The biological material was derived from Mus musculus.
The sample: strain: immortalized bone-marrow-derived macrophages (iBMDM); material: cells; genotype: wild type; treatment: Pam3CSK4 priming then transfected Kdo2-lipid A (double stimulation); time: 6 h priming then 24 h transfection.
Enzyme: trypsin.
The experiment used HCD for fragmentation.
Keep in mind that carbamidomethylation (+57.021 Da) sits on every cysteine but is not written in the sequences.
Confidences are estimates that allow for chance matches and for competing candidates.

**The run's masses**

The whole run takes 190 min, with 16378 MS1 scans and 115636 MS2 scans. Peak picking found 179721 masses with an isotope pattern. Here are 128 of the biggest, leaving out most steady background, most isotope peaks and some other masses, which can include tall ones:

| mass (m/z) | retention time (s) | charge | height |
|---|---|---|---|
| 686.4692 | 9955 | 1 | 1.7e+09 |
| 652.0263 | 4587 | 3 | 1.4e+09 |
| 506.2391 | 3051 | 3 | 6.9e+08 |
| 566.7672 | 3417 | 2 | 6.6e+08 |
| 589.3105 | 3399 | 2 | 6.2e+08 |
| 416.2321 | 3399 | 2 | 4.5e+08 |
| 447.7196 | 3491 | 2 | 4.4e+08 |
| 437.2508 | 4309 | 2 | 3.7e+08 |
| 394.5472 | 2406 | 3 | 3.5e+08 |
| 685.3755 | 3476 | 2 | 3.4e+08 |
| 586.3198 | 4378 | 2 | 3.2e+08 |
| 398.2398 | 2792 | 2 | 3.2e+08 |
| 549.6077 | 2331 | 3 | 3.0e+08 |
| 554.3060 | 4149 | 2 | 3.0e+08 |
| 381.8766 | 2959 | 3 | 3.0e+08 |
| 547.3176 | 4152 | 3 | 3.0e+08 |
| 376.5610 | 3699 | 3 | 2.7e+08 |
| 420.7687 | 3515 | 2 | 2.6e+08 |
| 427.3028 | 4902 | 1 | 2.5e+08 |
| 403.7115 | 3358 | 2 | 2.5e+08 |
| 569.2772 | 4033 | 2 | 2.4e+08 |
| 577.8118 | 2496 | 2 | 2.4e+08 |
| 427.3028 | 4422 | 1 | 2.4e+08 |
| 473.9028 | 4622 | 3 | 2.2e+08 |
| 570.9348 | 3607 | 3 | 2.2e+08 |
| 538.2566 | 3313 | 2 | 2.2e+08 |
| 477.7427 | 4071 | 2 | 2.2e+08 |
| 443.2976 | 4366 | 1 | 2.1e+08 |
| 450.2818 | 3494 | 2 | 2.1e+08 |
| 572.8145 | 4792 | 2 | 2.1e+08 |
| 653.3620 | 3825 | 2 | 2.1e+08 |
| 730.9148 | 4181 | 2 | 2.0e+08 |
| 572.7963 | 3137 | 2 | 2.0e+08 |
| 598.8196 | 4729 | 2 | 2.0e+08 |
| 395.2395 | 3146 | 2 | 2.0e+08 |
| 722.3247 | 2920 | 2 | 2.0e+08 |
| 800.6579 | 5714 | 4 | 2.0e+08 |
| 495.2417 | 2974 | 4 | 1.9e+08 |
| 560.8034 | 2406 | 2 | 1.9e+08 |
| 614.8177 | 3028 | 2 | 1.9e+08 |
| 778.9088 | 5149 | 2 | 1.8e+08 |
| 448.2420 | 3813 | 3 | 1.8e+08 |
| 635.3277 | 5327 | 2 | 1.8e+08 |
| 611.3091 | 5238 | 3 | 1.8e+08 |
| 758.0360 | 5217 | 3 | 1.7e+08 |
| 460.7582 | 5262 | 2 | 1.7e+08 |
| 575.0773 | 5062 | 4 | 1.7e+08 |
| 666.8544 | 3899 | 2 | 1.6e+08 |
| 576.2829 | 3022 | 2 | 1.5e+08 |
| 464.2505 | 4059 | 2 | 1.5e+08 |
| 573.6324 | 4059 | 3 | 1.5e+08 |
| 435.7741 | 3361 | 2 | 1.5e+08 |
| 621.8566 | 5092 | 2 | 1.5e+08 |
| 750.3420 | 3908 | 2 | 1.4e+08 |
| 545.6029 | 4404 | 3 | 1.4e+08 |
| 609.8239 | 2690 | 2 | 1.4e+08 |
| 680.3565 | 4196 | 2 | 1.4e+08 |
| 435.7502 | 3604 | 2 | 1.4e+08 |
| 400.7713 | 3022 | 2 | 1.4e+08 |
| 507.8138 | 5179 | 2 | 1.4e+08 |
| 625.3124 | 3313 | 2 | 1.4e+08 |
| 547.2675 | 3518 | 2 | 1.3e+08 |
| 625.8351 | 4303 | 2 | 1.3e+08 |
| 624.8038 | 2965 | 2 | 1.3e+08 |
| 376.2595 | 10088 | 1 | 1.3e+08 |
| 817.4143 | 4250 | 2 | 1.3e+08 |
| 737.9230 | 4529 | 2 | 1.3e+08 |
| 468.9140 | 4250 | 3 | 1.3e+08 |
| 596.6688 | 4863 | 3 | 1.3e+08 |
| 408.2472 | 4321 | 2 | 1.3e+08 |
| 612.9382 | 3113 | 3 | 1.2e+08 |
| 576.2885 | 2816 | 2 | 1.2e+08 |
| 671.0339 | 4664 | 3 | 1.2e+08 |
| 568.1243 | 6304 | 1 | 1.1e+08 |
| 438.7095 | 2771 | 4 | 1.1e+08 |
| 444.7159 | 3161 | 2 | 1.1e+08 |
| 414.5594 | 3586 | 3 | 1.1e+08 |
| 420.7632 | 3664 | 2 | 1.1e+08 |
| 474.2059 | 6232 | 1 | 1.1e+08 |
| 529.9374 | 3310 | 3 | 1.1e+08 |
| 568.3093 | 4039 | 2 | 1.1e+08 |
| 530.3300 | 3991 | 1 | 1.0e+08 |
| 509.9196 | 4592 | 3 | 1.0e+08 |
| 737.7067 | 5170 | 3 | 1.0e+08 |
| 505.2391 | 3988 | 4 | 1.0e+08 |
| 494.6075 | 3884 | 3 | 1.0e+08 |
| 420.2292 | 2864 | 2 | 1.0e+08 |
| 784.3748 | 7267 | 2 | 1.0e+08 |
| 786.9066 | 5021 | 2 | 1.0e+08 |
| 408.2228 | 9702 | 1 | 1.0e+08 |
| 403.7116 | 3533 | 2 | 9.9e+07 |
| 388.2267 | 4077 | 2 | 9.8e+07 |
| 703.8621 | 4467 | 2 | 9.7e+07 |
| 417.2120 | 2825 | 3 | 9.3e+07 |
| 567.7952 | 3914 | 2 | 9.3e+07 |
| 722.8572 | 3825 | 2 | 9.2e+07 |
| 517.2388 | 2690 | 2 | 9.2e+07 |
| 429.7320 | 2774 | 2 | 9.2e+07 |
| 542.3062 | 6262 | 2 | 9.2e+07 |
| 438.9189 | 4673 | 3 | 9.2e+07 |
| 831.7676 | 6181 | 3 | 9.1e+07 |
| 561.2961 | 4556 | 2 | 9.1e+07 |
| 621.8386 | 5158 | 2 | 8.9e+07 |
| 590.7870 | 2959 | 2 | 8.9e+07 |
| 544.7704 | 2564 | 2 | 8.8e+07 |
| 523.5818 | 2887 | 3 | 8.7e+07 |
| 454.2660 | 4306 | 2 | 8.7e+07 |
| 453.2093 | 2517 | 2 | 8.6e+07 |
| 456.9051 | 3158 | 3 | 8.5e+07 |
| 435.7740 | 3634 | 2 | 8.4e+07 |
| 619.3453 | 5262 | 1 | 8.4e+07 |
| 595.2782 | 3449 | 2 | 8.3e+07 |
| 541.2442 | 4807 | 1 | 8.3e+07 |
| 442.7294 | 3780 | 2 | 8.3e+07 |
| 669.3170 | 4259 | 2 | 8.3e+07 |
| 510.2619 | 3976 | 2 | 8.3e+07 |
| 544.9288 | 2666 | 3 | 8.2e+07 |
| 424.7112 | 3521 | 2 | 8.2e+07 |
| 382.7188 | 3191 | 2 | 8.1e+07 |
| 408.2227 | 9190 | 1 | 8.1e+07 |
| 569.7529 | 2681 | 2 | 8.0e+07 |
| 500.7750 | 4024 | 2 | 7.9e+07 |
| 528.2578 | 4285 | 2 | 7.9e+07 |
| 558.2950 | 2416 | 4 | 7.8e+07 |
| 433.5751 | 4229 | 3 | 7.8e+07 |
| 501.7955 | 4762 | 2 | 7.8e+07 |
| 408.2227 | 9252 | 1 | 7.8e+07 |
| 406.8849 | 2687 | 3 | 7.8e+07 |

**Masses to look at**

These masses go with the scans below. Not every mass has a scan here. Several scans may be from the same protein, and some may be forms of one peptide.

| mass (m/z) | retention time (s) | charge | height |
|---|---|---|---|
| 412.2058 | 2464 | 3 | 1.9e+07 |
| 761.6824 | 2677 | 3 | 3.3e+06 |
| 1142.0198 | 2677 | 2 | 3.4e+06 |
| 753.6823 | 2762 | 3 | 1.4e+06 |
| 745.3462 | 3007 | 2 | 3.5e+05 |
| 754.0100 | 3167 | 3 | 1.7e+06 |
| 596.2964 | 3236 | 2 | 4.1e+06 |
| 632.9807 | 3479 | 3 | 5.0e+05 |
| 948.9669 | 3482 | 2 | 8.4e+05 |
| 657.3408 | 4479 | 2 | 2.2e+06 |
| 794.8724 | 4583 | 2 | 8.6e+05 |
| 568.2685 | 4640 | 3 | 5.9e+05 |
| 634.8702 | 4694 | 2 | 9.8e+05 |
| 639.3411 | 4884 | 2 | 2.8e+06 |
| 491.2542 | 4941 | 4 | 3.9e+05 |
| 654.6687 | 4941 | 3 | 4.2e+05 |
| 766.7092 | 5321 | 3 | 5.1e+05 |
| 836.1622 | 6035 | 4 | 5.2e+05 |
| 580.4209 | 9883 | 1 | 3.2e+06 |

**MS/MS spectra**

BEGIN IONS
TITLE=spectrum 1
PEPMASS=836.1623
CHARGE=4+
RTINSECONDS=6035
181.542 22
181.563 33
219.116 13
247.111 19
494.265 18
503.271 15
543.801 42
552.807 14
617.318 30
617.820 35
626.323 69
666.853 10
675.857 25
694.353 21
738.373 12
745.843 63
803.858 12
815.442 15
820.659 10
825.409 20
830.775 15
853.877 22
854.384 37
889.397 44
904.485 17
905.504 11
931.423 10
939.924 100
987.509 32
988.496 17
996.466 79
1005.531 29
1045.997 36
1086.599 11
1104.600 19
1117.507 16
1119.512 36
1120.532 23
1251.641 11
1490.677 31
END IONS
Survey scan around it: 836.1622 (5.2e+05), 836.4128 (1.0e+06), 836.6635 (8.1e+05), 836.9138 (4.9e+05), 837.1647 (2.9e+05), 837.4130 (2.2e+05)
Fragment annotation:
219.116 → internal VM[+15.9949]-CO
247.111 → internal VM[+15.9949]
494.265 → y(4)-H2O
503.271 → b(10)²⁺
543.801 → b(11)-H2O²⁺
552.807 → b(11)²⁺
617.318 → b(12)-H2O²⁺
617.820 → b(12)-H2O²⁺ iso1
626.323 → b(12)²⁺
666.853 → b(13)-H2O²⁺
675.857 → b(13)²⁺
694.353 → b(7)
738.373 → y(6)
745.843 → y(12)²⁺
825.409 → y(7)
853.877 → y(14)²⁺
854.384 → y(14)²⁺ iso1
889.397 → y(15)²⁺
904.485 → b(9)
939.924 → y(16)²⁺
996.466 → y(17)²⁺
1005.531 → b(10)
1045.997 → y(18)²⁺
1086.599 → b(11)-H2O
1104.600 → b(11)
1117.507 → y(9)
1119.512 → y(19)²⁺
1251.641 → b(12)
1490.677 → y(12)
Putative peptide: GAVLHSEPLTVM[+15.9949]VLTATDPFEYESPEHEVK
Confidence: fairly high, 90%

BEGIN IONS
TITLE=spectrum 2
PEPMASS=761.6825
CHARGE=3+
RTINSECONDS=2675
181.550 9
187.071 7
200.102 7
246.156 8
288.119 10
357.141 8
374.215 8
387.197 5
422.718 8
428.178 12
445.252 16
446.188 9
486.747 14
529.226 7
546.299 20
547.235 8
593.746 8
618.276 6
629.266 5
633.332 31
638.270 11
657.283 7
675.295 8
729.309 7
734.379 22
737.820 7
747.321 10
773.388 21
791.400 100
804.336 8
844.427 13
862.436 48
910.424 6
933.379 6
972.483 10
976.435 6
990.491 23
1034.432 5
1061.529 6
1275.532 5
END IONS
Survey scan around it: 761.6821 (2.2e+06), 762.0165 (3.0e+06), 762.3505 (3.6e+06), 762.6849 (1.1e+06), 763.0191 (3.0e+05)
Fragment annotation:
187.071 → b(2)
200.102 → internal AQ
246.156 → y(2)
288.119 → b(3)
357.141 → b(4)-H2O
374.215 → y(3)
387.197 → y(8)-H2O²⁺
422.718 → y(9)-H2O²⁺
428.178 → b(5)-H2O
445.252 → y(4)
446.188 → b(5)
486.747 → y(10)-H2O²⁺
529.226 → b(6)-H2O
546.299 → y(5)
547.235 → b(6)
633.332 → y(6)
657.283 → b(7)-H2O
675.295 → b(7)
734.379 → y(7)
773.388 → y(8)-H2O
791.400 → y(8)
804.336 → b(8)
844.427 → y(9)-H2O
862.436 → y(9)
910.424 → y(18)-H2O²⁺
933.379 → b(9)
972.483 → y(10)-H2O
990.491 → y(10)
1034.432 → b(10)
1061.529 → y(11)
1275.532 → b(13)-H2O
Putative peptide: GETSATQEETSTAQAGTSTAQAR
Confidence: high, 99%

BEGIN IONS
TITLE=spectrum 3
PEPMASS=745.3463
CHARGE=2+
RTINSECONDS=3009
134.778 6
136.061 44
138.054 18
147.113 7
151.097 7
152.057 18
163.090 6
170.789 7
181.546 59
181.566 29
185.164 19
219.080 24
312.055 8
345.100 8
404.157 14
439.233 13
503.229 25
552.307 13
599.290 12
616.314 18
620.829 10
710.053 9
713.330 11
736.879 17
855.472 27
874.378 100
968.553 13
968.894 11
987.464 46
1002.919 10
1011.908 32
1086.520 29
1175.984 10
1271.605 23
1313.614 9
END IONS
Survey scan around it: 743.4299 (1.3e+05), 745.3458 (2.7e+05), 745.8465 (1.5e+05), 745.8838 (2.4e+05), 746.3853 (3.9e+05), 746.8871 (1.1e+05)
Fragment annotation:
147.113 → y(1)
219.080 → b(2)
404.157 → b(4)
503.229 → b(5)
599.290 → b(6)-NH3
616.314 → b(6)
874.378 → y(7)
987.464 → y(8)
1086.520 → y(9)
1271.605 → y(11)
Putative peptide: AM[+15.9949]GQVLPDEEQEK
Confidence: fairly high, 90%

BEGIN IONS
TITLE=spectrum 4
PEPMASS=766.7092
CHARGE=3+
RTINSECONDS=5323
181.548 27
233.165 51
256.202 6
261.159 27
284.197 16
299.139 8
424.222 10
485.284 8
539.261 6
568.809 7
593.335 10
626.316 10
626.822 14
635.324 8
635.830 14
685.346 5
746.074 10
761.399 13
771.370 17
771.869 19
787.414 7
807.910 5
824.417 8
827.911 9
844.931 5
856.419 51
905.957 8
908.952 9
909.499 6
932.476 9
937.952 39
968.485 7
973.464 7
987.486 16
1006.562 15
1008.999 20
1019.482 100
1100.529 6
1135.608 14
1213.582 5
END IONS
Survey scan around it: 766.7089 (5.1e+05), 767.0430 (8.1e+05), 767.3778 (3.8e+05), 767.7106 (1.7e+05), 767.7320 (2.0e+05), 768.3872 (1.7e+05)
Fragment annotation:
233.165 → a(2)
261.159 → b(2)
424.222 → b(3)
593.335 → y(5)
685.346 → y(12)²⁺
771.370 → y(14)²⁺
771.869 → y(14)²⁺ iso1
824.417 → y(16)-CH4SO²⁺
827.911 → y(15)²⁺
856.419 → y(16)²⁺
905.957 → y(17)-CH4SO²⁺
937.952 → y(17)²⁺
968.485 → y(8)
987.486 → y(18)-CH4SO²⁺
1019.482 → y(18)²⁺
Putative peptide: FIYYGIGDDTGKM[+15.9949]EVVVYGR
Confidence: fairly high, 90%

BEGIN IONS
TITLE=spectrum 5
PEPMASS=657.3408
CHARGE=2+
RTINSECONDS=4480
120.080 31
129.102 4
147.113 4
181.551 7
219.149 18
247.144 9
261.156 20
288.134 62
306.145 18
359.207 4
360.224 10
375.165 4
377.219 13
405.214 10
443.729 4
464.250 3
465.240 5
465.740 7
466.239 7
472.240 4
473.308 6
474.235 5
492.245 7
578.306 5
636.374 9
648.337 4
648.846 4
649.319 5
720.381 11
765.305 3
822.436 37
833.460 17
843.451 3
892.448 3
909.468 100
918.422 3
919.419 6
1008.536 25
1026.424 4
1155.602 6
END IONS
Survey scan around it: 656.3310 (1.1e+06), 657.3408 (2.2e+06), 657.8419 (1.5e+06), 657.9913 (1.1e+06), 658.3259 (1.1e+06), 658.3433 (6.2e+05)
Fragment annotation:
120.080 → imm F
129.102 → y(1)-H2O
147.113 → y(1)
219.149 → internal FV-CO
247.144 → internal FV
261.156 → y(2)
288.134 → b(3)-H2O
306.145 → b(3)
360.224 → y(3)
377.219 → a(4)
405.214 → b(4)
464.250 → a(5)
473.308 → y(4)
474.235 → b(5)-H2O
492.245 → b(5)
578.306 → y(10)²⁺
636.374 → y(5)
648.337 → precursor-H2O²⁺
822.436 → y(7)
892.448 → y(8)-NH3
909.468 → y(8)
1008.536 → y(9)
1155.602 → y(10)
Putative peptide: GTFVSGEYLVNK
Confidence: high, 99%

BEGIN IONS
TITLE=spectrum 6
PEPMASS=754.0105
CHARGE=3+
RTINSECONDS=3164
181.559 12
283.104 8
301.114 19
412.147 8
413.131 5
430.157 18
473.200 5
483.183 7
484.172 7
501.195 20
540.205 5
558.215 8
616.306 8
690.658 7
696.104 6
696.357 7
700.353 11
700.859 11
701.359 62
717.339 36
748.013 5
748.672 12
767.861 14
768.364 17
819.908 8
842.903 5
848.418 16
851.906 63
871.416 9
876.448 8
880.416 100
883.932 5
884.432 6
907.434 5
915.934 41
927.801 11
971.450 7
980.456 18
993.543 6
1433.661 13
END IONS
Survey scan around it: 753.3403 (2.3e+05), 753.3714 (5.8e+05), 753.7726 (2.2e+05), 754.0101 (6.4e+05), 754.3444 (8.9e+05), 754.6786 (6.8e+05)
Fragment annotation:
283.104 → b(3)-H2O
301.114 → b(3)
412.147 → b(4)-H2O
413.131 → b(4)-NH3
430.157 → b(4)
473.200 → a(5)
483.183 → b(5)-H2O
484.172 → b(5)-NH3
501.195 → b(5)
540.205 → b(6)-H2O
558.215 → b(6)
717.339 → y(13)²⁺
767.861 → y(14)²⁺
768.364 → y(14)²⁺ iso1
819.908 → y(16)-CH4SO²⁺
842.903 → y(16)-H2O²⁺
848.418 → y(17)-CH4SO²⁺
851.906 → y(16)²⁺
871.416 → y(17)-H2O²⁺
880.416 → y(17)²⁺
883.932 → y(18)-CH4SO²⁺
884.432 → y(18)-CH4SO²⁺ iso1
915.934 → y(18)²⁺
971.450 → y(19)-H2O²⁺
980.456 → y(19)²⁺
1433.661 → y(13)
Putative peptide: N[+0.9840]GQEAGPATPTSTTSHM[+15.9949]LASER
Confidence: medium, 80%
Alternatives: another sequence or form, very low, 20%

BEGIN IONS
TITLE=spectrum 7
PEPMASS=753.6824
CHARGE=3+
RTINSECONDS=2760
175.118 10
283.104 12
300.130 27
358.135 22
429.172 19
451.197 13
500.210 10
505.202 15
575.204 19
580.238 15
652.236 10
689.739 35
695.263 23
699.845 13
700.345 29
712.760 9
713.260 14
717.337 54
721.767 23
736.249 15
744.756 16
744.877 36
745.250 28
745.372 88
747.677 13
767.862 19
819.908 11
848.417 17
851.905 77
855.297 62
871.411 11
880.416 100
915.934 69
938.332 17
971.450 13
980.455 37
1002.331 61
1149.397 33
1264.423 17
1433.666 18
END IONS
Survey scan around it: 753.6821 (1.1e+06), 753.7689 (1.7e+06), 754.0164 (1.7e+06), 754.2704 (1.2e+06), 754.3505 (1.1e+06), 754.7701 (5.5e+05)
Fragment annotation:
175.118 → y(1)
283.104 → b(3)-NH3
300.130 → b(3)
429.172 → b(4)
500.210 → b(5)
717.337 → y(13)²⁺
747.677 → precursor-H2O³⁺
767.862 → y(14)²⁺
819.908 → y(16)-CH4SO²⁺
848.417 → y(17)-CH4SO²⁺
851.905 → y(16)²⁺
871.411 → y(17)-H2O²⁺
880.416 → y(17)²⁺
915.934 → y(18)²⁺
971.450 → y(19)-H2O²⁺
980.455 → y(19)²⁺
1433.666 → y(13)
Putative peptide: NGQEAGPATPTSTTSHM[+15.9949]LASER
Confidence: fairly high, 90%
Further peaks fit a co-eluting peptide: GANDFM[+15.9949]CDEM[+15.9949]ER (2+), giving b(4) 358.135, y(3) 451.197, b(5) 505.202, y(4) 580.238, b(6) 652.236, y(5) 695.263, y(6) 855.297, y(7) 1002.331, y(8) 1149.397, y(9) 1264.423

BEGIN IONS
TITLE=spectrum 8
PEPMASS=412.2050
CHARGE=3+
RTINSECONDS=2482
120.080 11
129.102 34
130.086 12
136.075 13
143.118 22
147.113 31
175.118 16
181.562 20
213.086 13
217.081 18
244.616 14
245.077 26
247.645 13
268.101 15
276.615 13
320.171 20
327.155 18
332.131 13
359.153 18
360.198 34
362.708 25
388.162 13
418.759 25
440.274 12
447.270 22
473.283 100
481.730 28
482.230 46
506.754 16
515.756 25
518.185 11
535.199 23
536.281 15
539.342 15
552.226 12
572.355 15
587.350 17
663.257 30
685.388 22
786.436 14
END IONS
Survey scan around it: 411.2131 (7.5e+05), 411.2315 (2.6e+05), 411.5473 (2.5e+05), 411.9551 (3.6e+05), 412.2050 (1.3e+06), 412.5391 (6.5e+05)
Fragment annotation:
136.075 → imm Y
175.118 → y(1)
268.101 → b(4)²⁺
332.131 → b(5)²⁺
360.198 → y(3)
388.162 → b(3)
473.283 → y(4)
535.199 → b(4)
572.355 → y(5)
663.257 → b(5)
Putative peptide: HSYM[+15.9949]QVINAR
Confidence: high, 99%

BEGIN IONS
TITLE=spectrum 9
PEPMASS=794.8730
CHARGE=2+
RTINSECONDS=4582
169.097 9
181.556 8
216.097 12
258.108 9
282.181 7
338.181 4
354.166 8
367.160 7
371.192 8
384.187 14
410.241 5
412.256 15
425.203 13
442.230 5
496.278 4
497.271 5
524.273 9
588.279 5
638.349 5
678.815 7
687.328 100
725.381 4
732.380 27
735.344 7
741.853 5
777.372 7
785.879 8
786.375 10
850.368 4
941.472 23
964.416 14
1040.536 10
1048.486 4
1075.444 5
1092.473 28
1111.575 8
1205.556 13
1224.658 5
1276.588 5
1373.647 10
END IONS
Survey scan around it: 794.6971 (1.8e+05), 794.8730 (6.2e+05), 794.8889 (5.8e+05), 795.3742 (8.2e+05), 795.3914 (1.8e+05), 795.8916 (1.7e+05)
Fragment annotation:
169.097 → internal PA
216.097 → b(2)
282.181 → internal PAI
338.181 → y(2)
367.160 → b(4)-NH3
384.187 → b(4)
410.241 → internal PAIQ
497.271 → b(5)
588.279 → y(4)
678.815 → y(11)-NH3²⁺
687.328 → y(11)²⁺
735.344 → y(5)
850.368 → y(6)
964.416 → y(7)
1075.444 → y(8)-NH3
1092.473 → y(8)
1205.556 → y(9)
1276.588 → y(10)
1373.647 → y(11)
Putative peptide: TNPAIQNDFSYYR
Confidence: high, 99%

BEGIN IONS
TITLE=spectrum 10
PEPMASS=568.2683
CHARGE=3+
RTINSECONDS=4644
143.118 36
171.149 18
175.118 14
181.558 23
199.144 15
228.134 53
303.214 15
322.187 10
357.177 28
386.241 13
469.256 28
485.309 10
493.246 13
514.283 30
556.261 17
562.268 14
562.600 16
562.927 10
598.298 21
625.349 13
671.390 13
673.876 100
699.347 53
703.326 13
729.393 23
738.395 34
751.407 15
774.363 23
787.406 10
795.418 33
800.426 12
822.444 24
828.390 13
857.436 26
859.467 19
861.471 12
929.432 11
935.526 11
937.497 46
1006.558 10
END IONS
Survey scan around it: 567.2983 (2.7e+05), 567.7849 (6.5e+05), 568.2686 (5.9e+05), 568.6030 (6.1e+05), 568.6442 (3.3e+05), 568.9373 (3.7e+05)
Fragment annotation:
175.118 → y(1)
322.187 → y(2)
469.256 → y(3)
562.268 → precursor-H2O³⁺
562.600 → precursor-H2O³⁺ iso1
598.298 → y(4)
699.347 → y(5)
703.326 → b(6)
774.363 → b(7)
828.390 → y(6)
929.432 → y(7)
Putative peptide: M[+15.9949]FHATVATETEFFR
Confidence: high, 99%

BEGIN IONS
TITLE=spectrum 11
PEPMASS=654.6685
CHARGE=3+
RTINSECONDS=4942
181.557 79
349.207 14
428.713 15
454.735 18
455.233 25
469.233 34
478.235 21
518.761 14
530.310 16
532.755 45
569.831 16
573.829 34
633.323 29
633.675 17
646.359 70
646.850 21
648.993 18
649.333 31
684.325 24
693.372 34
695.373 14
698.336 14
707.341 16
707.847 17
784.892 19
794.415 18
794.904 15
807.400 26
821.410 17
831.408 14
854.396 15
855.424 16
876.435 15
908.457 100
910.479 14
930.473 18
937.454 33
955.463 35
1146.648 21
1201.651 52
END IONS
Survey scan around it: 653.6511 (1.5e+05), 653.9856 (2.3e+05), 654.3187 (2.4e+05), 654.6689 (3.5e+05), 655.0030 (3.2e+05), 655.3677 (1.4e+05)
Fragment annotation:
454.735 → y(7)²⁺
469.233 → b(9)-H2O²⁺
478.235 → b(9)²⁺
518.761 → b(10)-H2O²⁺
530.310 → y(4)
648.993 → precursor-NH3³⁺
649.333 → precursor-NH3³⁺ iso1
693.372 → y(5)
707.847 → b(13)-H2O²⁺
794.415 → y(14)²⁺
908.457 → y(7)
937.454 → b(9)-H2O
955.463 → b(9)
Putative peptide: NM[+15.9949]LHATVATVSQYFHVK
Confidence: fairly high, 90%

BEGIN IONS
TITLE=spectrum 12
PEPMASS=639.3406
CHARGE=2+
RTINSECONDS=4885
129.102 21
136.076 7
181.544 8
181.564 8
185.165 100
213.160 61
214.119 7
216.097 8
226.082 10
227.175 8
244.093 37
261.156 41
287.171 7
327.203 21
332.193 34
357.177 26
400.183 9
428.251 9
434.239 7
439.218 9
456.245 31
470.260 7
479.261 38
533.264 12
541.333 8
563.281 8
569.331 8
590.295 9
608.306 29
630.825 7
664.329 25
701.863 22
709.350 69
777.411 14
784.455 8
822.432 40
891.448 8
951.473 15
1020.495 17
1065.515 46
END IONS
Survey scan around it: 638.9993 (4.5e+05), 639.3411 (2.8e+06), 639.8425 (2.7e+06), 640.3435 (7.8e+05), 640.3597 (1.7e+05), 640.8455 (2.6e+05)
Fragment annotation:
129.102 → y(1)-H2O
185.165 → a(2)
213.160 → b(2)
214.119 → internal VN
216.097 → internal NQ[+0.9840]-CO
244.093 → internal NQ[+0.9840]
327.203 → b(3)
428.251 → a(4)
439.218 → b(4)-NH3
456.245 → b(4)
533.264 → y(10)²⁺
630.825 → precursor-NH3²⁺
709.350 → b(7)-H2O
822.432 → y(8)
951.473 → y(9)
1065.515 → y(10)
Putative peptide: IVNQ[+0.9840]PSSLFGSK
Confidence: medium, 65%
Alternatives: another sequence or form, very low, 35%

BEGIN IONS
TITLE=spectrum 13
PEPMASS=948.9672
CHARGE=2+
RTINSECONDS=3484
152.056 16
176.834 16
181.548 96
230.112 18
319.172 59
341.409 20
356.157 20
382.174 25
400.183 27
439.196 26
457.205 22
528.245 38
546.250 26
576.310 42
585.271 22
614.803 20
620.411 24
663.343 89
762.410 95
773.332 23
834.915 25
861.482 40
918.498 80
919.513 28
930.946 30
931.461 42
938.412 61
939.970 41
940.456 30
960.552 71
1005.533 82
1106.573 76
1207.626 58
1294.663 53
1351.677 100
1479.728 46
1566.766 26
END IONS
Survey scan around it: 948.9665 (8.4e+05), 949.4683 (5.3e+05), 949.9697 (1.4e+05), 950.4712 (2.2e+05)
Fragment annotation:
230.112 → b(3)
319.172 → y(3)
400.183 → b(5)-H2O
457.205 → b(6)-H2O
528.245 → b(7)-H2O
546.250 → b(7)
576.310 → y(6)
663.343 → y(7)
762.410 → y(8)
773.332 → b(10)-H2O
861.482 → y(9)
918.498 → y(10)
939.970 → precursor-H2O²⁺
940.456 → precursor-NH3²⁺
1005.533 → y(11)
1106.573 → y(12)
1207.626 → y(13)
1294.663 → y(14)
1351.677 → y(15)
1479.728 → y(17)
1566.766 → y(18)
Putative peptide: SAATSGAGSTTSGVVSGSLGSR
Confidence: high, 99%

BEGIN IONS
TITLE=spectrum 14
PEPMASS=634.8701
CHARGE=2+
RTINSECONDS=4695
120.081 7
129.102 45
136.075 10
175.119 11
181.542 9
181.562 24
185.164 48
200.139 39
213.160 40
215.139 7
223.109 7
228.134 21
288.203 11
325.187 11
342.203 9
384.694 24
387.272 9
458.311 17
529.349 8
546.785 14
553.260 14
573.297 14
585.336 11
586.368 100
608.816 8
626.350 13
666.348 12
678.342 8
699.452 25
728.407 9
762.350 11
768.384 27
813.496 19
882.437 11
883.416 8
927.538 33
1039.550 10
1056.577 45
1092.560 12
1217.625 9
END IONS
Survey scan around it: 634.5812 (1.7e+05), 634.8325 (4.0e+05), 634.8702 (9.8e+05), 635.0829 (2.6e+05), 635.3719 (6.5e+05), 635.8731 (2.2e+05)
Fragment annotation:
175.119 → y(1)
185.164 → a(2)
200.139 → internal NL-CO
213.160 → b(2)
228.134 → internal NL
288.203 → y(2)
342.203 → b(3)
387.272 → y(3)
458.311 → y(4)
529.349 → y(5)
553.260 → b(5)-NH3
585.336 → y(11)²⁺
586.368 → y(6)
666.348 → b(6)-NH3
699.452 → y(7)
813.496 → y(8)
927.538 → y(9)
1039.550 → y(10)-NH3
1056.577 → y(10)
Putative peptide: VLENNLGAAVLR
Confidence: high, 99%

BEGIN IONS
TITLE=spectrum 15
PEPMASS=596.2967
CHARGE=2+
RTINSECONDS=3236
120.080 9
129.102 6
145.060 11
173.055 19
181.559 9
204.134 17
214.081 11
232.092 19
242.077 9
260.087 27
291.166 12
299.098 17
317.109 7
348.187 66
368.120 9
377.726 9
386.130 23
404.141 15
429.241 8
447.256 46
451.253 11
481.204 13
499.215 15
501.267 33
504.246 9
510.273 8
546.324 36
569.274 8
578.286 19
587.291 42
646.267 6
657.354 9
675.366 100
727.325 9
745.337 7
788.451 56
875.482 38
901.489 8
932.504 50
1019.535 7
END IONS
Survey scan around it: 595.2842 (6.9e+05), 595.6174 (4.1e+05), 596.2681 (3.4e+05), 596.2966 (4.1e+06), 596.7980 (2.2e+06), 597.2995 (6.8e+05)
Fragment annotation:
129.102 → y(1)-H2O
145.060 → a(2)
173.055 → b(2)
204.134 → y(2)
232.092 → a(3)
242.077 → b(3)-H2O
260.087 → b(3)
291.166 → y(3)
299.098 → b(4)-H2O
317.109 → b(4)
348.187 → y(4)
386.130 → b(5)-H2O
404.141 → b(5)
429.241 → y(5)-H2O
447.256 → y(5)
499.215 → b(6)-H2O
501.267 → y(11)-H2O²⁺
510.273 → y(11)²⁺
546.324 → y(6)
587.291 → precursor-H2O²⁺
646.267 → b(7)
657.354 → y(7)-H2O
675.366 → y(7)
727.325 → b(8)-H2O
745.337 → b(8)
788.451 → y(8)
875.482 → y(9)
932.504 → y(10)
1019.535 → y(11)
Putative peptide: DGSGSIEVVGSGK
Confidence: high, 99%

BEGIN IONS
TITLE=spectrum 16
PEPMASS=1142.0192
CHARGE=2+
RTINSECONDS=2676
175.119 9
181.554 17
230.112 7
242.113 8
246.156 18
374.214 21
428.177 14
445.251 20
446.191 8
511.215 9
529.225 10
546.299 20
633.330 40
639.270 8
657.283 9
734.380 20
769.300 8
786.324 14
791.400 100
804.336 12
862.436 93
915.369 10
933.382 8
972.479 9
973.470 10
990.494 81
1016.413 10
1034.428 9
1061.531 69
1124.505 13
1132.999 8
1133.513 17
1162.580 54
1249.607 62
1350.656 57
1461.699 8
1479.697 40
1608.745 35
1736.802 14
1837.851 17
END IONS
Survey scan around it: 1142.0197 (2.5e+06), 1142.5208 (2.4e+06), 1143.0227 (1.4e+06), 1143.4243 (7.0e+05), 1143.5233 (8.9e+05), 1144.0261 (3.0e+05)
Same neutral mass as scan 2, in a different charge state and at about the same time. Recurring here: that scan's y(4), y(5), y(6), y(7), y(8), y(9), y(10) and y(11).
Fragment annotation:
175.119 → y(1)
230.112 → internal TQ
246.156 → y(2)
374.214 → y(3)
428.177 → b(5)-H2O
445.251 → y(4)
446.191 → b(5)
529.225 → b(6)-H2O
546.299 → y(5)
633.330 → y(6)
657.283 → b(7)-H2O
734.380 → y(7)
786.324 → b(8)-H2O
791.400 → y(8)
804.336 → b(8)
862.436 → y(9)
915.369 → b(9)-H2O
933.382 → b(9)
972.479 → y(10)-H2O
973.470 → y(10)-NH3
990.494 → y(10)
1016.413 → b(10)-H2O
1034.428 → b(10)
1061.531 → y(11)
1133.513 → precursor-NH3²⁺
1162.580 → y(12)
1249.607 → y(13)
1350.656 → y(14)
1461.699 → y(15)-H2O
1479.697 → y(15)
1608.745 → y(16)
1736.802 → y(17)
1837.851 → y(18)
Putative peptide: GETSATQEETSTAQAGTSTAQAR
Confidence: high, 99%

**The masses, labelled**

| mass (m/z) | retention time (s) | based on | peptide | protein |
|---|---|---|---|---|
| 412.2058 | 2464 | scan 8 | HSYM[+15.9949]QVINAR | Ifi204 |
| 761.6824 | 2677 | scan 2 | GETSATQEETSTAQAGTSTAQAR | Ifi204 |
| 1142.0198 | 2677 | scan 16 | GETSATQEETSTAQAGTSTAQAR | Ifi204 |
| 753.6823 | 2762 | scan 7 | NGQEAGPATPTSTTSHM[+15.9949]LASER | Ifi204 (or a close relative) |
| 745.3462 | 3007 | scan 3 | AM[+15.9949]GQVLPDEEQEK | Las1l |
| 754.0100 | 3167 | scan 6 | N[+0.9840]GQEAGPATPTSTTSHM[+15.9949]LASER (uncertain) | Ifi204 (or a close relative), if the peptide is right |
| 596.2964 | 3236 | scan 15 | DGSGSIEVVGSGK | Ifi204 |
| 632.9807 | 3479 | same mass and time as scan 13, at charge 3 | SAATSGAGSTTSGVVSGSLGSR | Huwe1 |
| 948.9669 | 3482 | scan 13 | SAATSGAGSTTSGVVSGSLGSR | Huwe1 |
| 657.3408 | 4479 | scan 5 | GTFVSGEYLVNK | Ifi204 |
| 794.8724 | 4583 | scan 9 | TNPAIQNDFSYYR | Cyrib |
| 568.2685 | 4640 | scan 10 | M[+15.9949]FHATVATETEFFR | Ifi204 (or a close relative) |
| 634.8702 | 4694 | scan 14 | VLENNLGAAVLR | Mat2b |
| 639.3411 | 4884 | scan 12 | IVNQ[+0.9840]PSSLFGSK (uncertain) | Huwe1, if the peptide is right |
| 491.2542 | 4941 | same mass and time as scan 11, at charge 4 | NM[+15.9949]LHATVATVSQYFHVK | Ifi204 |
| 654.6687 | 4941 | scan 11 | NM[+15.9949]LHATVATVSQYFHVK | Ifi204 |
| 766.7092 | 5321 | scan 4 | FIYYGIGDDTGKM[+15.9949]EVVVYGR | Ifi204 |
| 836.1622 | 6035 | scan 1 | GAVLHSEPLTVM[+15.9949]VLTATDPFEYESPEHEVK | Ifi204 (or a close relative) |
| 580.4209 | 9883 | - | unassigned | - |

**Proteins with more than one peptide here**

- Scans 1, 2, 4, 5, 7, 8, 10, 11, 15 and 16: 9 peptides of Interferon-activable protein 204 (Ifi204, P0DOV2). These scans cover residues 98-142, 221-267, 362-374, 454-467, 539-550, 557-576 and 609-618 of its 619 residues. 3 of the peptides could also come from a close relative. Scan 6 may belong here too.